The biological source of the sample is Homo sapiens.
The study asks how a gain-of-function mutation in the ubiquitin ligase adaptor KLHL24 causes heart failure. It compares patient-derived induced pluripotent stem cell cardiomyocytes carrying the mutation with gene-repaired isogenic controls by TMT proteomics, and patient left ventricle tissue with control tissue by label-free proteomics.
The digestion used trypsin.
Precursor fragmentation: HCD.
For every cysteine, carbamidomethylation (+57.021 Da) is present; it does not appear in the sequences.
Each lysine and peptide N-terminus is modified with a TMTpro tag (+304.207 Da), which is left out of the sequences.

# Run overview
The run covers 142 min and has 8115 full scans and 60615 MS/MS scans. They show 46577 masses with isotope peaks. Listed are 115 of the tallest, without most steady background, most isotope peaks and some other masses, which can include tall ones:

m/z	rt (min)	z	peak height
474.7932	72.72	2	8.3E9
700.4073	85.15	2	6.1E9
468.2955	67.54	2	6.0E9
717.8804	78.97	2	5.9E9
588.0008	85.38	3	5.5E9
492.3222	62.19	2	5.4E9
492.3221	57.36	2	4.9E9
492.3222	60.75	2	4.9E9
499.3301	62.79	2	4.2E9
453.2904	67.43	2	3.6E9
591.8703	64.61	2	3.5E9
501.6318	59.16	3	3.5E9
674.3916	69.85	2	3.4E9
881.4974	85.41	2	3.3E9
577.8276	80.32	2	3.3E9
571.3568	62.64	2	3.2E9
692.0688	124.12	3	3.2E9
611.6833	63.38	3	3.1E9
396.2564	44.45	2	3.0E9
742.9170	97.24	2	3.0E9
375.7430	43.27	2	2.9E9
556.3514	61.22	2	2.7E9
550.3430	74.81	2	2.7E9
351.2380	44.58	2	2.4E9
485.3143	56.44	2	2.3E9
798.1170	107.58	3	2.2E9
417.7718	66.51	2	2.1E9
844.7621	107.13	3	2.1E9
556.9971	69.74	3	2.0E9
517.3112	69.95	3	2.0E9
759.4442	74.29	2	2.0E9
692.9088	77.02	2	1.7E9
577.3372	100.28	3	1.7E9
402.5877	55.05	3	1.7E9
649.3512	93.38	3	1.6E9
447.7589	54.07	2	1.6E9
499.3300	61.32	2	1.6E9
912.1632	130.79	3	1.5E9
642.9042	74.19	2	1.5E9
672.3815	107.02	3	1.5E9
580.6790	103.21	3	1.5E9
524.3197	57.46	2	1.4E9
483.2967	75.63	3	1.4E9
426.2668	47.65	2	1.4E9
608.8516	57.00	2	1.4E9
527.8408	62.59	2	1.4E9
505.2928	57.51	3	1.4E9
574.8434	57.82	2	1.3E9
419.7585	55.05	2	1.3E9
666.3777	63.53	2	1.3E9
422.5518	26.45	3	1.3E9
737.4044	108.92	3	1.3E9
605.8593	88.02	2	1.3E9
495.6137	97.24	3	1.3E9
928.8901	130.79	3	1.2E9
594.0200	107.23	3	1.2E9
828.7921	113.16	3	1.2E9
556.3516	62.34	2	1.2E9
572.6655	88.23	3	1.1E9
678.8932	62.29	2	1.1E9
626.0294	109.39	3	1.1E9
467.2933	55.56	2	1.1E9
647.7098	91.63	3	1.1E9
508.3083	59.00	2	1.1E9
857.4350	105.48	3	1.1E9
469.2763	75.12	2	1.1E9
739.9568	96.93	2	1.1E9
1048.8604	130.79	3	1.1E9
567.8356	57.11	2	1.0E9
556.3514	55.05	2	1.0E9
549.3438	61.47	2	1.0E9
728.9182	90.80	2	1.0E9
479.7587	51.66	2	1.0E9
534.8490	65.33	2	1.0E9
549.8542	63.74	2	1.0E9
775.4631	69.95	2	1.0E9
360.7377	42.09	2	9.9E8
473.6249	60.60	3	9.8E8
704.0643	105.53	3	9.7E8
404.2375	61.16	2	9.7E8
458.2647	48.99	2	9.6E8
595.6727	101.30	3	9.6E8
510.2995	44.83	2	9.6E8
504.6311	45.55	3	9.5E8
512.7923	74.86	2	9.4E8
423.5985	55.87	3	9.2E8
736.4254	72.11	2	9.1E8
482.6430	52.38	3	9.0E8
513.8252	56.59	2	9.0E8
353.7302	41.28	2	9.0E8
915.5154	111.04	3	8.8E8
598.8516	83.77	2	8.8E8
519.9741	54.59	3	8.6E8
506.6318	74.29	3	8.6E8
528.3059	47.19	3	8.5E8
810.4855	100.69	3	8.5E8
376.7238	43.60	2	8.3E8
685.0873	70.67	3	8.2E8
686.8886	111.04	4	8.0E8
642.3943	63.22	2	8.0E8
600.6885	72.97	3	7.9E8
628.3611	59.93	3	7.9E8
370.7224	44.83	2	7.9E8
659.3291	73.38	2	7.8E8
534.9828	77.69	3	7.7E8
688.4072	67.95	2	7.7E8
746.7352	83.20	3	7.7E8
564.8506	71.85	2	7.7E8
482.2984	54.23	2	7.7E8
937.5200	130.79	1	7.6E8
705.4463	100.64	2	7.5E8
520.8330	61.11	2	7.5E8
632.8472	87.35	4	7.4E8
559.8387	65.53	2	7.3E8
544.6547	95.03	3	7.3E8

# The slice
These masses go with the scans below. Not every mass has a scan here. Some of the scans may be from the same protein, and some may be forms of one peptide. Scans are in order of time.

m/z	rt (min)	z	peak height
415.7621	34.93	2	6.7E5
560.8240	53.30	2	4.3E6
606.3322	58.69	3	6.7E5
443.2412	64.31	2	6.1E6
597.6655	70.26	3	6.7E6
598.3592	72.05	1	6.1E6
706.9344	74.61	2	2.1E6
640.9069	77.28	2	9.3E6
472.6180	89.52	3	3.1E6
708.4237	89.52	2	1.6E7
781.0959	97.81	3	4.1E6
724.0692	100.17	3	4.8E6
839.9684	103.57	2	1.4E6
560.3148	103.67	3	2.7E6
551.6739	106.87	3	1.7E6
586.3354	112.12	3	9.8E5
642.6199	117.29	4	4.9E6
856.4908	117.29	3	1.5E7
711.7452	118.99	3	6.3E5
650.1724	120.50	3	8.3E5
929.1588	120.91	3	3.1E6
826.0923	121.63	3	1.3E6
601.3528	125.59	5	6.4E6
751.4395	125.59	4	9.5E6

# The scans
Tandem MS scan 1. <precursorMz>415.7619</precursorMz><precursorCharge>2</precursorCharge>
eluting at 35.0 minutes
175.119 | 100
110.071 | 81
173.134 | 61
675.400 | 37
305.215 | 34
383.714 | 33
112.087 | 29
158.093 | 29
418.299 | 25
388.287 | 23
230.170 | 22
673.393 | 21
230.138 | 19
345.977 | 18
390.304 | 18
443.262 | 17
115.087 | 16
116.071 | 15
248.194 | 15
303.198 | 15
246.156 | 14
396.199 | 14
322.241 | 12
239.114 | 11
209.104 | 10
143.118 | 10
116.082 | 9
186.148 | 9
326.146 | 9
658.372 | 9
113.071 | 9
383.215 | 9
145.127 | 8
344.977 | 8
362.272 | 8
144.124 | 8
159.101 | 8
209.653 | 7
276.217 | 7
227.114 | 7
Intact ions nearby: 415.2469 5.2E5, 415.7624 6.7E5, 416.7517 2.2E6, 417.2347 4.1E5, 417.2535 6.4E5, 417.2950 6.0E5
Best candidate: no reliable match

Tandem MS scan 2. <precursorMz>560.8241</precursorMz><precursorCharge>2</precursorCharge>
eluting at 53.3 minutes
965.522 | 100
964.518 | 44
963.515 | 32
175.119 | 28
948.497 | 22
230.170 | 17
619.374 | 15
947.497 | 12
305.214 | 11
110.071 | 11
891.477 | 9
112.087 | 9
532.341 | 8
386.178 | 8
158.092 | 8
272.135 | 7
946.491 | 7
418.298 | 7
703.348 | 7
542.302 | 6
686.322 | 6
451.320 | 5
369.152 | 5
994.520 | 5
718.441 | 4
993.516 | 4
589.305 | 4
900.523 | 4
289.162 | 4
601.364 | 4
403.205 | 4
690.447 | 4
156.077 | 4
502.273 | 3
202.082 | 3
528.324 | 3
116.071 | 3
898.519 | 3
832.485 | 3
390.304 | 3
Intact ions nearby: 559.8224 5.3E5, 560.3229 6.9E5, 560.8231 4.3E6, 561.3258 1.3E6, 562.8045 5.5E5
Best candidate: LNSVNNR
Est. probability: 99%
Fragment matches:
112.087  Imm-R-NH3
158.092  y_1-NH3
175.119  y_1
272.135  y_2-NH3
289.162  y_2
305.214  cleaved tag
386.178  y_3-NH3
390.304  a_1
403.205  y_3
418.298  b_1
502.273  y_4
532.341  b_2
589.305  y_5
601.364  b_3-H2O
619.374  b_3
686.322  y_6-NH3
690.447  a_4
703.348  y_6
718.441  b_4
832.485  b_5

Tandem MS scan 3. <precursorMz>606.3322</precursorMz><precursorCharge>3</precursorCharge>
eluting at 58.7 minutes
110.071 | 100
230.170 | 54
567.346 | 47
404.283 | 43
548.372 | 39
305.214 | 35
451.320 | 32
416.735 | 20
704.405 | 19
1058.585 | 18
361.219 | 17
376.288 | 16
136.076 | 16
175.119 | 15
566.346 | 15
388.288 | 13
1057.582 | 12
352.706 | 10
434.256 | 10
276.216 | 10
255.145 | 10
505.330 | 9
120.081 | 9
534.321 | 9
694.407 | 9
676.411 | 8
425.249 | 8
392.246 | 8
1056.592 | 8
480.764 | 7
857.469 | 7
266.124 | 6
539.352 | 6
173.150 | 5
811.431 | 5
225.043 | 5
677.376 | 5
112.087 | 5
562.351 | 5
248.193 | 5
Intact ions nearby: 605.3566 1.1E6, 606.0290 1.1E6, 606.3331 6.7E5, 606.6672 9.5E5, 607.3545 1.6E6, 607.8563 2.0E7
Best candidate: VYHQQYQDK
Est. probability: 99%
Fragment matches:
110.071  Imm-H
136.076  Imm-Y
266.124  internal HQ
305.214  cleaved tag
352.706  b_3^2
376.288  a_1
404.283  b_1
416.735  b_4^2
451.320  y_1
480.764  b_5^2
539.352  a_2
566.346  y_2
567.346  b_2
676.411  a_3
677.376  y_3-NH3
694.407  y_3
704.405  b_3
857.469  y_4

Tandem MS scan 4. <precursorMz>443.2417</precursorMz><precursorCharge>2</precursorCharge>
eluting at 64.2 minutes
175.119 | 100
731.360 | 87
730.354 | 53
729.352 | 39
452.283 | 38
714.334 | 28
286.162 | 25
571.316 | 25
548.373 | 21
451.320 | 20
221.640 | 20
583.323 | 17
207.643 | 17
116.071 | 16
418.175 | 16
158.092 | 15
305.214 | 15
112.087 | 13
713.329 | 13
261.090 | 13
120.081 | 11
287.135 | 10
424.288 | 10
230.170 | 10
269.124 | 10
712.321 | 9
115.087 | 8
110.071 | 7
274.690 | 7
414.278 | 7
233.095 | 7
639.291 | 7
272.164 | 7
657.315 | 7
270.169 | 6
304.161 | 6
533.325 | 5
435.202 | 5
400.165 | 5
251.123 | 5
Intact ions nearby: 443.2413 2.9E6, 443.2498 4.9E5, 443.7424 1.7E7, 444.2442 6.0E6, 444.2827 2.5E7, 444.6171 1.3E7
Best candidate: no peptide assigned

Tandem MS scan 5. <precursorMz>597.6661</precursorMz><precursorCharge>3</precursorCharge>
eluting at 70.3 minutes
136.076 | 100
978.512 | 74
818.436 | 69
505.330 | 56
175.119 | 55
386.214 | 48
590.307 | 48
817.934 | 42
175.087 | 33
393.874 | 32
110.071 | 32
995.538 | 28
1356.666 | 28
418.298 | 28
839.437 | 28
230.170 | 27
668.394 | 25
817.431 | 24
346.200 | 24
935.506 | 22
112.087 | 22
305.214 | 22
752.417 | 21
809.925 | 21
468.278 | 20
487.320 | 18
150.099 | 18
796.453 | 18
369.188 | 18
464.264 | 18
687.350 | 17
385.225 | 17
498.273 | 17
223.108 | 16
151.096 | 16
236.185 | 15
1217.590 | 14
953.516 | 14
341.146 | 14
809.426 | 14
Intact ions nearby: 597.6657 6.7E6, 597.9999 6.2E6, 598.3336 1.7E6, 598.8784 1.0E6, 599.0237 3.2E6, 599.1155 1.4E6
Best candidate: ISYQPENIRPNR
Est. probability: 99%
Fragment matches:
112.087  Imm-R-NH3
136.076  Imm-Y
175.119  y_1
305.214  cleaved tag
341.146  internal PEN
369.188  y_3-NH3
385.225  y_6^2
386.214  y_3
418.298  b_1
487.320  b_2-H2O
498.273  y_8^2
505.330  b_2
668.394  b_3
687.350  y_11^2
752.417  y_6-NH3
796.453  b_4
978.512  y_8-NH3
995.538  y_8
1356.666  y_11-NH3

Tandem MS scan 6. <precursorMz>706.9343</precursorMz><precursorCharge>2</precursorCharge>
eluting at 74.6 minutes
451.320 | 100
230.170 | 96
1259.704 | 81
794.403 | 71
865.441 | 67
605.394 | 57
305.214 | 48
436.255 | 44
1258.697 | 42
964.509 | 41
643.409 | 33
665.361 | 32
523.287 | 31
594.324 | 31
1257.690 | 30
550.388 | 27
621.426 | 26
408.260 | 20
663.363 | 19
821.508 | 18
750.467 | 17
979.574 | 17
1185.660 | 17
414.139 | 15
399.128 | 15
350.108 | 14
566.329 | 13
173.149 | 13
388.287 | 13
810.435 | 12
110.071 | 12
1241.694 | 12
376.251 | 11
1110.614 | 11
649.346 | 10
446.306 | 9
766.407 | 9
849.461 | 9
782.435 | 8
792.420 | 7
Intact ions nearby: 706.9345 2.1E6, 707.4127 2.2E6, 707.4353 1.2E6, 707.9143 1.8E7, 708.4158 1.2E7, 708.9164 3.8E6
Best candidate: TENVTLK
Est. probability: 60%
Fragment matches:
305.214  cleaved tag
451.320  y_1
649.346  b_3
849.461  b_5
Another precursor seems to contribute: MSAAEAVK (2+), giving b_2 523.287, y_2 550.388, b_3 594.324, y_3 621.426, b_4 665.361, y_4 750.467, b_5 794.403, y_5 821.508, b_6 865.441, b_7 964.509, y_7 979.574

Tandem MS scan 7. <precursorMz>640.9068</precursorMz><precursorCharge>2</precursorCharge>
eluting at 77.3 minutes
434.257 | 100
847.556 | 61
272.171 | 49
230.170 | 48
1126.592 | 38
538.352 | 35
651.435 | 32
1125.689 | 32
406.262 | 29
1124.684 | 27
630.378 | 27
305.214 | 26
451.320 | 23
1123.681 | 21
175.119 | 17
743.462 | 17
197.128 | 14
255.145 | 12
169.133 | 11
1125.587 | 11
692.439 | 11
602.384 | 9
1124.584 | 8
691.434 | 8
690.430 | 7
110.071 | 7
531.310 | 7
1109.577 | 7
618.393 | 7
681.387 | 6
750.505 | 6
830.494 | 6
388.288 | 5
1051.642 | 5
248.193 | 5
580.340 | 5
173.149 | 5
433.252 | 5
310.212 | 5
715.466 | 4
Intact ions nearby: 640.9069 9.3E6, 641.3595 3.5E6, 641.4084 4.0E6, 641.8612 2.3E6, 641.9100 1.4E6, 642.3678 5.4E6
Best candidate: no peptide assigned

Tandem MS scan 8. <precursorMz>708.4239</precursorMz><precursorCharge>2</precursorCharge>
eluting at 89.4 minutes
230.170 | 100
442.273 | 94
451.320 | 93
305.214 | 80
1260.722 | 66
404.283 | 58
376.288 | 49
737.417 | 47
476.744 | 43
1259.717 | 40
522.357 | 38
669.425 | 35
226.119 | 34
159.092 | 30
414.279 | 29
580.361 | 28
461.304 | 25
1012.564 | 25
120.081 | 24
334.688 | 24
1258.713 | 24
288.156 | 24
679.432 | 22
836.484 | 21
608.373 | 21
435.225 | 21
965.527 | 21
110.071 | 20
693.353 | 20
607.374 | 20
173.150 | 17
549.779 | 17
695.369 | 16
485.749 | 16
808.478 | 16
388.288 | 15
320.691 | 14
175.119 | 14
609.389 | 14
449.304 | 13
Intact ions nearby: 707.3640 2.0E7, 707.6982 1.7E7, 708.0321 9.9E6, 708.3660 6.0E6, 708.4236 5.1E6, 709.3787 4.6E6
Best candidate: VGFEVEK
Est. probability: 99%
Fragment matches:
120.081  Imm-F
305.214  cleaved tag
376.288  a_1
404.283  b_1
451.320  y_1
461.304  b_2
580.361  y_2
608.373  b_3
679.432  y_3
737.417  b_4
808.478  y_4
836.484  b_5
965.527  b_6
1012.564  y_6

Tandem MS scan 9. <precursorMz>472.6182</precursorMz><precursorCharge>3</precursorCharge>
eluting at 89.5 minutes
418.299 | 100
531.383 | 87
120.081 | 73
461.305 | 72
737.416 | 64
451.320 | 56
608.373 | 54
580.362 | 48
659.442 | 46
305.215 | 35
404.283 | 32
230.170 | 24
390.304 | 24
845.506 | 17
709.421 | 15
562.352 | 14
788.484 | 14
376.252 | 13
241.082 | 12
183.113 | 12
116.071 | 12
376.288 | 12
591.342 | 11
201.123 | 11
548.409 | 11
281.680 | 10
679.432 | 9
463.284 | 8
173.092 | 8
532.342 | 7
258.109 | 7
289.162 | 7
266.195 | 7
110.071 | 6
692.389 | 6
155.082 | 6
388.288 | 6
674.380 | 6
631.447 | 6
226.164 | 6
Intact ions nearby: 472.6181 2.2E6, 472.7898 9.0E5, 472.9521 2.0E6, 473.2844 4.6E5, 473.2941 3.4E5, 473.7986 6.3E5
Same neutral mass as scan 8, in a different charge state and at about the same time. Shared peaks include scan 8's b_1, b_2, b_3, b_4, y_1, y_2 and y_3.
Best candidate: VGFEVEK
Est. probability: 99%
Fragment matches:
120.081  Imm-F
226.164  y_1^2
281.680  y_2-H2O^2
305.215  cleaved tag
376.288  a_1
404.283  b_1
451.320  y_1
461.305  b_2
562.352  y_2-H2O
580.362  y_2
608.373  b_3
679.432  y_3
709.421  a_4
737.416  b_4

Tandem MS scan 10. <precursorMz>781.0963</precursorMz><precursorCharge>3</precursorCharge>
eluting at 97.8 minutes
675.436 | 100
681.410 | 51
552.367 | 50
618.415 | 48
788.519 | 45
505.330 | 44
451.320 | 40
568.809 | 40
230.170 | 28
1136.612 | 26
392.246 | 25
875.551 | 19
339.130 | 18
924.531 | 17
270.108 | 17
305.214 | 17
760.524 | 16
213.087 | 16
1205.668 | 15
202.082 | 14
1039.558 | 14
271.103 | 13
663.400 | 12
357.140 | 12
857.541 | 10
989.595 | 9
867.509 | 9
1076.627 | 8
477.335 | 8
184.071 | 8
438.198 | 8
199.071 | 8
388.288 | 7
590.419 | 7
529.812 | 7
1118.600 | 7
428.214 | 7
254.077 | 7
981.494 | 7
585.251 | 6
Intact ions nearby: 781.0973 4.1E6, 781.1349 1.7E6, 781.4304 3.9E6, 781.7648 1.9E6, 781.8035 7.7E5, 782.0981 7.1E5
Best candidate: SLLGLSNSEPN[Deamidated]GSVETK
Est. probability: 90%
Fragment matches:
184.071  internal SN-H2O
202.082  internal SN
213.087  internal PN[Deamidated]
270.108  internal PN[Deamidated]G
305.214  cleaved tag
357.140  internal PN[Deamidated]GS
392.246  b_1
451.320  y_1
477.335  a_2
505.330  b_2
552.367  y_2
568.809  y_8^2
585.251  internal PN[Deamidated]GSVE
590.419  a_3
618.415  b_3
663.400  y_3-H2O
675.436  b_4
681.410  y_3
760.524  a_5
788.519  b_5
857.541  b_6-H2O
867.509  y_5
875.551  b_6
924.531  y_6
989.595  b_7
1039.558  y_7
1076.627  b_8
1118.600  y_8-H2O
1136.612  y_8
1205.668  b_9

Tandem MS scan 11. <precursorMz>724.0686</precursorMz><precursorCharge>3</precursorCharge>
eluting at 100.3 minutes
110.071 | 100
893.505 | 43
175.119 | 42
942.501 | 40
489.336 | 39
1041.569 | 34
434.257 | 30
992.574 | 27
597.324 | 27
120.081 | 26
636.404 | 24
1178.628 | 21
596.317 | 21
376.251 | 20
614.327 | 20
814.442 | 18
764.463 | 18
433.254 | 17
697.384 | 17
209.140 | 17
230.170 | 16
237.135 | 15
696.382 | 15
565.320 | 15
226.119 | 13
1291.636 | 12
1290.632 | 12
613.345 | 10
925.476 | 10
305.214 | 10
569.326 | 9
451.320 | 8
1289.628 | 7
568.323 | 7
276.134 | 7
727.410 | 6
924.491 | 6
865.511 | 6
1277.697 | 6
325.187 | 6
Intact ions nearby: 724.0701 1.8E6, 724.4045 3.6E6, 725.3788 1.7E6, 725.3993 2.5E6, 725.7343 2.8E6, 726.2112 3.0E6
Best candidate: AIFQEVHVQSLPQVDR
Est. probability: 99%
Fragment matches:
110.071  Imm-H
120.081  Imm-F
175.119  y_1
209.140  internal VH-CO
226.119  internal PQ
237.135  internal VH
276.134  internal FQ
305.214  cleaved tag
325.187  internal PQV
376.251  b_1
489.336  b_2
565.320  b_7^2
596.317  y_5-H2O
614.327  y_5
636.404  b_3
727.410  y_6
764.463  b_4
814.442  y_7
865.511  a_5
893.505  b_5
924.491  y_8-H2O
925.476  y_8-NH3
942.501  y_8
992.574  b_6
1041.569  y_9
1178.628  y_10
1277.697  y_11

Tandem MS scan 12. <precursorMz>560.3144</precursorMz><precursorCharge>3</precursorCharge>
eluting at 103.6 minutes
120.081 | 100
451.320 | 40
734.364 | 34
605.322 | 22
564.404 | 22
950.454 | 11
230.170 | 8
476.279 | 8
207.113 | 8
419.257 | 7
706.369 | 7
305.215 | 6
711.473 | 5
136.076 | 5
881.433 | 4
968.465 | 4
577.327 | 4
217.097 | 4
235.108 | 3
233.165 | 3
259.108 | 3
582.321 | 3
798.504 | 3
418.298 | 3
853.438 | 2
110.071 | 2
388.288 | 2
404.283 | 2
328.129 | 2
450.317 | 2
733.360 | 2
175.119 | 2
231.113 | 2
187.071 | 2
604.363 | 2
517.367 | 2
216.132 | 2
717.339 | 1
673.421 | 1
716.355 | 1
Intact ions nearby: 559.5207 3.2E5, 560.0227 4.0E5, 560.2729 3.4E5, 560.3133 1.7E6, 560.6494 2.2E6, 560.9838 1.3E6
Best candidate: NGEEFSFLK
Est. probability: 99%
Fragment matches:
120.081  Imm-F
187.071  internal GE
207.113  internal FS-CO
217.097  internal FS-H2O
235.108  internal FS
305.215  cleaved tag
419.257  b_1
451.320  y_1
476.279  b_2
564.404  y_2
577.327  a_3
605.322  b_3
706.369  a_4
711.473  y_3
716.355  b_4-H2O
717.339  b_4-NH3
734.364  b_4
798.504  y_4
853.438  a_5
881.433  b_5
950.454  b_6-H2O
968.465  b_6

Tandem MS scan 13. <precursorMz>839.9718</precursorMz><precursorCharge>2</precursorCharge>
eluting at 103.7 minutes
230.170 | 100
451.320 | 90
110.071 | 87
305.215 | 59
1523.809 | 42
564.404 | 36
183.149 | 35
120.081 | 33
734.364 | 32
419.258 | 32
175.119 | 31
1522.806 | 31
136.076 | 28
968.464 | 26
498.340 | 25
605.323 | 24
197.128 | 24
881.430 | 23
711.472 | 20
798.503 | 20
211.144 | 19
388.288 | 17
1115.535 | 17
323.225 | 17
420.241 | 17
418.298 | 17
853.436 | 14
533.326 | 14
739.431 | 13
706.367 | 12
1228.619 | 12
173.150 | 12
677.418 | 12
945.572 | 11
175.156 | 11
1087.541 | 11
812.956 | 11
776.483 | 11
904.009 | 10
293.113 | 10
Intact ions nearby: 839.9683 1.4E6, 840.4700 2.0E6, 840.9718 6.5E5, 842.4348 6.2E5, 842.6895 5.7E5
Same neutral mass as scan 12, at another charge and at about the same time. The peaks in common include scan 12's b_3, b_4, b_5, b_6, y_1, y_2, y_3 and y_4.
Best candidate: NGEEFSFLK
Est. probability: 99%
Fragment matches:
120.081  Imm-F
305.215  cleaved tag
419.258  b_1
451.320  y_1
564.404  y_2
605.323  b_3
706.367  a_4
711.472  y_3
734.364  b_4
798.503  y_4
853.436  a_5
881.430  b_5
945.572  y_5
968.464  b_6
1087.541  a_7
1115.535  b_7
1228.619  b_8

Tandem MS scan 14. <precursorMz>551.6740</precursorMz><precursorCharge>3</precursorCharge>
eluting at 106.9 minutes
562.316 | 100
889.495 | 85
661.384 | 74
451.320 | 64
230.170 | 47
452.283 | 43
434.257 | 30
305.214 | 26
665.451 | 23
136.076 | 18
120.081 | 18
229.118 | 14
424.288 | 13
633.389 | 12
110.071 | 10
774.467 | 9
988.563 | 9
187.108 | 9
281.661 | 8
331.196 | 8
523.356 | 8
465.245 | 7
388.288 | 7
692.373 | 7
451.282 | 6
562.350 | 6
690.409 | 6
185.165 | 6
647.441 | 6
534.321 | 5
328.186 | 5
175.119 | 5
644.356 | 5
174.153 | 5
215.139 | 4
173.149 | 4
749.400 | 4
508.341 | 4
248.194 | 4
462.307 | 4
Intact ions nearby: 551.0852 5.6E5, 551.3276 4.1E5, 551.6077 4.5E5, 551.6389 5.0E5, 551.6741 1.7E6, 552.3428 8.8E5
Best candidate: EQVLDVLTK
Est. probability: 99%
Fragment matches:
215.139  internal LT
229.118  internal LD
305.214  cleaved tag
328.186  internal VLD
434.257  b_1
451.320  y_1
534.321  a_2
562.316  b_2
633.389  a_3
644.356  b_3-NH3
647.441  y_3-H2O
661.384  b_3
665.451  y_3
774.467  b_4
889.495  b_5
988.563  b_6

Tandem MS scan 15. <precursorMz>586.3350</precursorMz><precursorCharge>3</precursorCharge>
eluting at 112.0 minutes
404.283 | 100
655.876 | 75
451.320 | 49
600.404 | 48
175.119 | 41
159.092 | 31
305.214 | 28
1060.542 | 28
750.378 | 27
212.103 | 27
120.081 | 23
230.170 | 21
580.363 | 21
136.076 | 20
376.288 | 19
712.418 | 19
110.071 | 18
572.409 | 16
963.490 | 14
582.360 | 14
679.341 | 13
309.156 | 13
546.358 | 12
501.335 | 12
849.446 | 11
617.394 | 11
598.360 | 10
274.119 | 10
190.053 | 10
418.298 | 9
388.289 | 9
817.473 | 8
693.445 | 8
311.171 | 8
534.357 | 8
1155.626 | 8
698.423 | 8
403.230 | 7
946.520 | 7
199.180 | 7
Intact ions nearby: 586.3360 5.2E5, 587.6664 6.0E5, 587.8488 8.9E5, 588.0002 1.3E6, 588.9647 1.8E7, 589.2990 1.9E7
Best candidate: VPVPPNVAFELDR
Est. probability: 99%
Fragment matches:
120.081  Imm-F
175.119  y_1
212.103  internal PN
305.214  cleaved tag
309.156  internal PPN
311.171  internal PNV
376.288  a_1
403.230  y_3
404.283  b_1
501.335  b_2
572.409  a_3
600.404  b_3
679.341  y_5
750.378  y_6
849.446  y_7
963.490  y_8
1060.542  y_9

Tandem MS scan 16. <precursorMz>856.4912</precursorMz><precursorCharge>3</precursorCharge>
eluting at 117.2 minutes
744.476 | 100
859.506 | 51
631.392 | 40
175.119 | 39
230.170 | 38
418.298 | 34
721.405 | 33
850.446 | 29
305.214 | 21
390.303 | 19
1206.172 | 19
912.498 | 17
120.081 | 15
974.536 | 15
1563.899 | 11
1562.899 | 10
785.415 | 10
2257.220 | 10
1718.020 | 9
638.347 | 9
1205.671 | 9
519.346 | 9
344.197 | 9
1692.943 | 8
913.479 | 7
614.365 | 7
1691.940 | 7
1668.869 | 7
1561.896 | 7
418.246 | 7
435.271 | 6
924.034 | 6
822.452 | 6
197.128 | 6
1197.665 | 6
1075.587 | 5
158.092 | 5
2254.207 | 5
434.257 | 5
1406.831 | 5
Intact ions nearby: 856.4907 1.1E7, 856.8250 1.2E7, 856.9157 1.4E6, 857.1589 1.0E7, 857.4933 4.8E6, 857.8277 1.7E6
Best candidate: ITSDEPLTKDDIPVFLR
Est. probability: 99%
Fragment matches:
120.081  Imm-F
158.092  y_1-NH3
175.119  y_1
197.128  internal PV
305.214  cleaved tag
344.197  internal PVF
390.303  a_1
418.246  y_3-NH3
418.298  b_1
435.271  y_3
519.346  b_2
614.365  y_5-NH3
631.392  y_5
721.405  b_4
744.476  y_6
822.452  a_5
850.446  b_5
859.506  y_7
912.498  b_11^2
924.034  y_13^2
974.536  y_8
1075.587  y_16^2
1406.831  y_9
1691.940  b_10-NH3
1692.943  b_10-NH3+i
1718.020  y_12

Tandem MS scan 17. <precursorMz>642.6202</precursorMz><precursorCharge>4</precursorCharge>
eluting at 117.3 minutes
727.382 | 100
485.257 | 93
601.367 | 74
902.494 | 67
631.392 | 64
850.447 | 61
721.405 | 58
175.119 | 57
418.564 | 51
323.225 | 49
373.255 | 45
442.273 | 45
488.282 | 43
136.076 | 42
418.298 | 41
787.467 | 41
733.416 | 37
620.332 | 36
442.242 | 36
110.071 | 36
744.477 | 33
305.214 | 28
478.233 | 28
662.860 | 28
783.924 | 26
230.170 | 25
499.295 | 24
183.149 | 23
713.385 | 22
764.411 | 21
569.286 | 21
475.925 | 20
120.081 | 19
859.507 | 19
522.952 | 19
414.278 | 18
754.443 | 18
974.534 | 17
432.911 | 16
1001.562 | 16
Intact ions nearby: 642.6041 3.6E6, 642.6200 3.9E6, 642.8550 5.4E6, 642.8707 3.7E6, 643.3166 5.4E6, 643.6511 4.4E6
Same neutral mass as scan 16, at another charge and at about the same time. Recurring here: that scan's b_1, b_4, b_5, y_1, y_5, y_6, y_7 and y_8.
Best candidate: ITSDEPLTKDDIPVFLR
Est. probability: 99%
Fragment matches:
120.081  Imm-F
175.119  y_1
305.214  cleaved tag
418.298  b_1
631.392  y_5
721.405  b_4
744.477  y_6
754.443  y_10^2
764.411  internal TKDD
850.447  b_5
859.507  y_7
974.534  y_8

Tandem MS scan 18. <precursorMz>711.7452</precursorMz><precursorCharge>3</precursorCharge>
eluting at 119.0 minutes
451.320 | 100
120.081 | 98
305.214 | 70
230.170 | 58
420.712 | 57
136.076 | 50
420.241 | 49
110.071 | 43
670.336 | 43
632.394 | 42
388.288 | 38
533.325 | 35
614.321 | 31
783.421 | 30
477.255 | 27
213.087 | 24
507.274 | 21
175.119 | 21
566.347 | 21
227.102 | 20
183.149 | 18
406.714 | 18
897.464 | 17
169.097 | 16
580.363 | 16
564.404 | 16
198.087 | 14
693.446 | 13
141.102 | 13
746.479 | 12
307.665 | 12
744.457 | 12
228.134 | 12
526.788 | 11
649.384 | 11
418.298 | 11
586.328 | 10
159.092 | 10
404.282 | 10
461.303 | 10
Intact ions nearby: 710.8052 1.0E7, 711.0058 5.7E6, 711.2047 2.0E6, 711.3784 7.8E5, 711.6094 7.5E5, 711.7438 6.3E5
Best candidate: N[Deamidated]GHPEIVQFLLEK
Est. probability: 99%
Fragment matches:
110.071  Imm-H
120.081  Imm-F
227.102  internal PE
228.134  internal VQ
305.214  cleaved tag
307.665  b_3^2
420.241  b_1
420.712  b_5^2
451.320  y_1
526.788  b_7^2
580.363  y_2
586.328  a_3
614.321  b_3
693.446  y_3

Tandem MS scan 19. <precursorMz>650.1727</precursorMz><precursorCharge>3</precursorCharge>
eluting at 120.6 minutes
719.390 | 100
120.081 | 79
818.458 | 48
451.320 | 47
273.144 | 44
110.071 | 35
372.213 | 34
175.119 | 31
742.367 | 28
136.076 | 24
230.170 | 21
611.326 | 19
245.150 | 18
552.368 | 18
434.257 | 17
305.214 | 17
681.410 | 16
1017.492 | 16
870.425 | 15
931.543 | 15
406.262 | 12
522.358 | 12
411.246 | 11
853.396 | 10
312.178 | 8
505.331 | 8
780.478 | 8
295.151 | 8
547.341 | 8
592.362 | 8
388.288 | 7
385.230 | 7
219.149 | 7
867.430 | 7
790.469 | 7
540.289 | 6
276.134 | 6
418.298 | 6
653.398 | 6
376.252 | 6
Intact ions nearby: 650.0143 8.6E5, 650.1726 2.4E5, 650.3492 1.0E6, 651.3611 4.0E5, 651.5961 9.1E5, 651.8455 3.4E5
Best candidate: unassigned

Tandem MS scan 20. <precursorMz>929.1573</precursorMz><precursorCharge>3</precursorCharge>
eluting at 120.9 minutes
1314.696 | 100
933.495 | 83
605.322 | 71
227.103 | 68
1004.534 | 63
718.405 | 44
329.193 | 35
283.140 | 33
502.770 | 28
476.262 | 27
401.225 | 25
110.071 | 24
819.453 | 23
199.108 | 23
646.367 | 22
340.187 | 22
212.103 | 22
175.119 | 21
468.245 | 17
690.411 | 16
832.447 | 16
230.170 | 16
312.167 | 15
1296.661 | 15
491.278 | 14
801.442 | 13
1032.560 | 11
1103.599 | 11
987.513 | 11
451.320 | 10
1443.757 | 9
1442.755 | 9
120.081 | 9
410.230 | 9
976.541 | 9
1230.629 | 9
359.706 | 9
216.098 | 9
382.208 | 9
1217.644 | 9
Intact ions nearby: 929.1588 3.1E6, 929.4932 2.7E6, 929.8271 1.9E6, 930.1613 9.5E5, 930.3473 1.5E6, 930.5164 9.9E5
Best candidate: GENITNAPELQPNAVTWGIFPGR
Est. probability: 99%
Fragment matches:
120.081  Imm-F
175.119  y_1
199.108  internal PE-CO
212.103  internal PN
216.098  internal TN
227.103  internal PE
283.140  internal NAP
312.167  y_3-NH3
329.193  y_3
340.187  internal PEL
382.208  internal PNAV
468.245  internal PELQ
476.262  y_4
491.278  b_2
605.322  b_3
646.367  y_6
690.411  a_4
718.405  b_4
801.442  b_5-H2O
819.453  b_5
832.447  y_7
933.495  b_6
976.541  a_7
987.513  b_7-NH3
1004.534  b_7
1032.560  y_9
1103.599  y_10
1217.644  y_11
1230.629  b_9
1314.696  y_12
1442.755  y_13
1443.757  y_13+i

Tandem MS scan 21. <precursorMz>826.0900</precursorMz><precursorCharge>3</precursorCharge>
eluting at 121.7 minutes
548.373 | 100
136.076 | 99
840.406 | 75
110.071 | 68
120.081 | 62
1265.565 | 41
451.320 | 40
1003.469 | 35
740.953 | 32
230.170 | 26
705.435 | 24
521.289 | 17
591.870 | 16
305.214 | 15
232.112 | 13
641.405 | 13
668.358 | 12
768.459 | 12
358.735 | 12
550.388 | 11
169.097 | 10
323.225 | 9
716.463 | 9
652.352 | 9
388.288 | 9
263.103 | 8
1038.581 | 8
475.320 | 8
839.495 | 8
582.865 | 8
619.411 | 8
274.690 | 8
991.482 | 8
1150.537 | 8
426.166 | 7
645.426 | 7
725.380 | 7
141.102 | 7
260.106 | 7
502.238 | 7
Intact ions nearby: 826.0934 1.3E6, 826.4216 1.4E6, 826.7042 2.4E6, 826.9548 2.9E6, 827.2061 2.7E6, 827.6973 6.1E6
Best candidate: SEFGDYFDICVAGYPK
Est. probability: 90%
Fragment matches:
120.081  Imm-F
136.076  Imm-Y
232.112  internal CV-CO
260.106  internal CV
263.103  internal FD
274.690  y_2^2
305.214  cleaved tag
426.166  internal DYF
451.320  y_1
521.289  b_2
548.373  y_2
668.358  b_3
725.380  b_4
768.459  y_4
839.495  y_5
840.406  b_5
1003.469  b_6
1150.537  b_7
1265.565  b_8

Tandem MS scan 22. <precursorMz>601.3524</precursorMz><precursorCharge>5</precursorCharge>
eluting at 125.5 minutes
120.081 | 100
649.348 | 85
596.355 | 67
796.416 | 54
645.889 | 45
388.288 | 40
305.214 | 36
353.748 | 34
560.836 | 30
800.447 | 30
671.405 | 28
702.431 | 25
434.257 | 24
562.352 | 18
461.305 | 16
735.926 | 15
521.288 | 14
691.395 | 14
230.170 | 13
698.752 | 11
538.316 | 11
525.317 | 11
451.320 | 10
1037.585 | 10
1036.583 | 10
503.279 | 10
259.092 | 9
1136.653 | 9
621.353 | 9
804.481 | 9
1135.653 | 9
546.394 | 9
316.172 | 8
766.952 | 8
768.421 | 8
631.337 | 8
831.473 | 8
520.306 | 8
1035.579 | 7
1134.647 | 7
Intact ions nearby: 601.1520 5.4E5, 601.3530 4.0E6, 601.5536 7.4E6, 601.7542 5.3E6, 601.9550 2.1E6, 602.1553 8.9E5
Best candidate: ESQFLKEELVAAVEDVRK
Est. probability: 99%
Fragment matches:
120.081  Imm-F
259.092  internal EE
305.214  cleaved tag
353.748  y_3^2
434.257  b_1
451.320  y_1
503.279  b_2-H2O
521.288  b_2
525.317  y_6^2
546.394  internal LK
560.836  y_7^2
562.352  internal KE
596.355  y_8^2
621.353  a_3
631.337  b_3-H2O
645.889  y_9^2
649.348  b_3
671.405  b_6^2
691.395  internal KEE
698.752  y_13^3
702.431  y_10^2
735.926  b_7^2
766.952  y_11^2
768.421  a_4
796.416  b_4
800.447  b_8^2
804.481  internal LKEE
831.473  y_12^2

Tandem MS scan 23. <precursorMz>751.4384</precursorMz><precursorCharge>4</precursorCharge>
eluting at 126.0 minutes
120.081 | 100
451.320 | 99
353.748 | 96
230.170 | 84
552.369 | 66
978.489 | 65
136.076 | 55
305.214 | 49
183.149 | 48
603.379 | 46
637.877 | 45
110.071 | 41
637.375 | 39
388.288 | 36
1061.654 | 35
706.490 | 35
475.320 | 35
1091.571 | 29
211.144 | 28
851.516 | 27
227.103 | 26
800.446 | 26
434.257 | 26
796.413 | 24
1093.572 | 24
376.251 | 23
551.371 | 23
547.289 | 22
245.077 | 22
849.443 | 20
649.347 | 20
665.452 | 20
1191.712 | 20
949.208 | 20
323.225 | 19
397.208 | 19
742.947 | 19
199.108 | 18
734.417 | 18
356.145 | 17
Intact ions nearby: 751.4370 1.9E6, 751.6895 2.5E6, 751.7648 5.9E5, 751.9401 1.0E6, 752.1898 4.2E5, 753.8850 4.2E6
Same neutral mass as scan 22, in a different charge state and at about the same time. The peaks in common include that scan's b_1, b_3, b_4, b_8^2, y_1 and y_3^2.
Best candidate: ESQFLKEELVAAVEDVRK
Est. probability: 90%
Fragment matches:
120.081  Imm-F
305.214  cleaved tag
353.748  y_3^2
434.257  b_1
451.320  y_1
637.375  y_9-NH3^2
637.877  y_9-NH3^2+i
649.347  b_3
706.490  y_3
796.413  b_4
800.446  b_8^2
1191.712  y_8

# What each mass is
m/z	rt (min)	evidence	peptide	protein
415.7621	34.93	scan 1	unknown	-
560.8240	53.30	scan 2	LNSVNNR	INTS13
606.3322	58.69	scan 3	VYHQQYQDK	PIK3R2
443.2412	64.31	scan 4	unknown	-
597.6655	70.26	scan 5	ISYQPENIRPNR	TRIM5
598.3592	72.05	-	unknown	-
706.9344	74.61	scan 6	TENVTLK (uncertain)	TRIM5, if the peptide is right
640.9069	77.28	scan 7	unknown	-
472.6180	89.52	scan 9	VGFEVEK	ATXN10
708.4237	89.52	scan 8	VGFEVEK	ATXN10
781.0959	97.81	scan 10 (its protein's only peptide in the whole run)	SLLGLSNSEPN[Deamidated]GSVETK	STRN3 (rests on one peptide)
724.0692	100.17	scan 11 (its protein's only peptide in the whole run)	AIFQEVHVQSLPQVDR	MMS19 (rests on one peptide)
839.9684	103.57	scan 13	NGEEFSFLK	SERPINI1
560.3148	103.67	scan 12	NGEEFSFLK	SERPINI1
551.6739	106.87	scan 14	EQVLDVLTK	NUDT12
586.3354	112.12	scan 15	VPVPPNVAFELDR	ARHGEF1
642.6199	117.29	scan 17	ITSDEPLTKDDIPVFLR	ATXN10
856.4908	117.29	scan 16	ITSDEPLTKDDIPVFLR	ATXN10
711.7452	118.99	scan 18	N[Deamidated]GHPEIVQFLLEK	NUDT12
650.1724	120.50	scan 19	unknown	-
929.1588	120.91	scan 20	GENITNAPELQPNAVTWGIFPGR	MTHFR
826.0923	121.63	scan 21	SEFGDYFDICVAGYPK	MTHFR
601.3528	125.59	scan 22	ESQFLKEELVAAVEDVRK	CTNNA1
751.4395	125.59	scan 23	ESQFLKEELVAAVEDVRK	CTNNA1

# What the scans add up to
- Scans 8, 9, 16 and 17: 2 peptides of Ataxin-10 (ATXN10, Q9UBB4). These scans cover residues 254-270 and 453-459 of its 475 residues.
- Scans 14 and 18: 2 peptides of NAD-capped RNA hydrolase NUDT12 (NUDT12, Q9BQG2). These scans cover residues 56-68 and 425-433 of its 462 residues.
- Scans 20 and 21: 2 peptides of Methylenetetrahydrofolate reductase (NADPH) (MTHFR, P42898). These scans cover residues 184-199 and 545-567 of its 656 residues.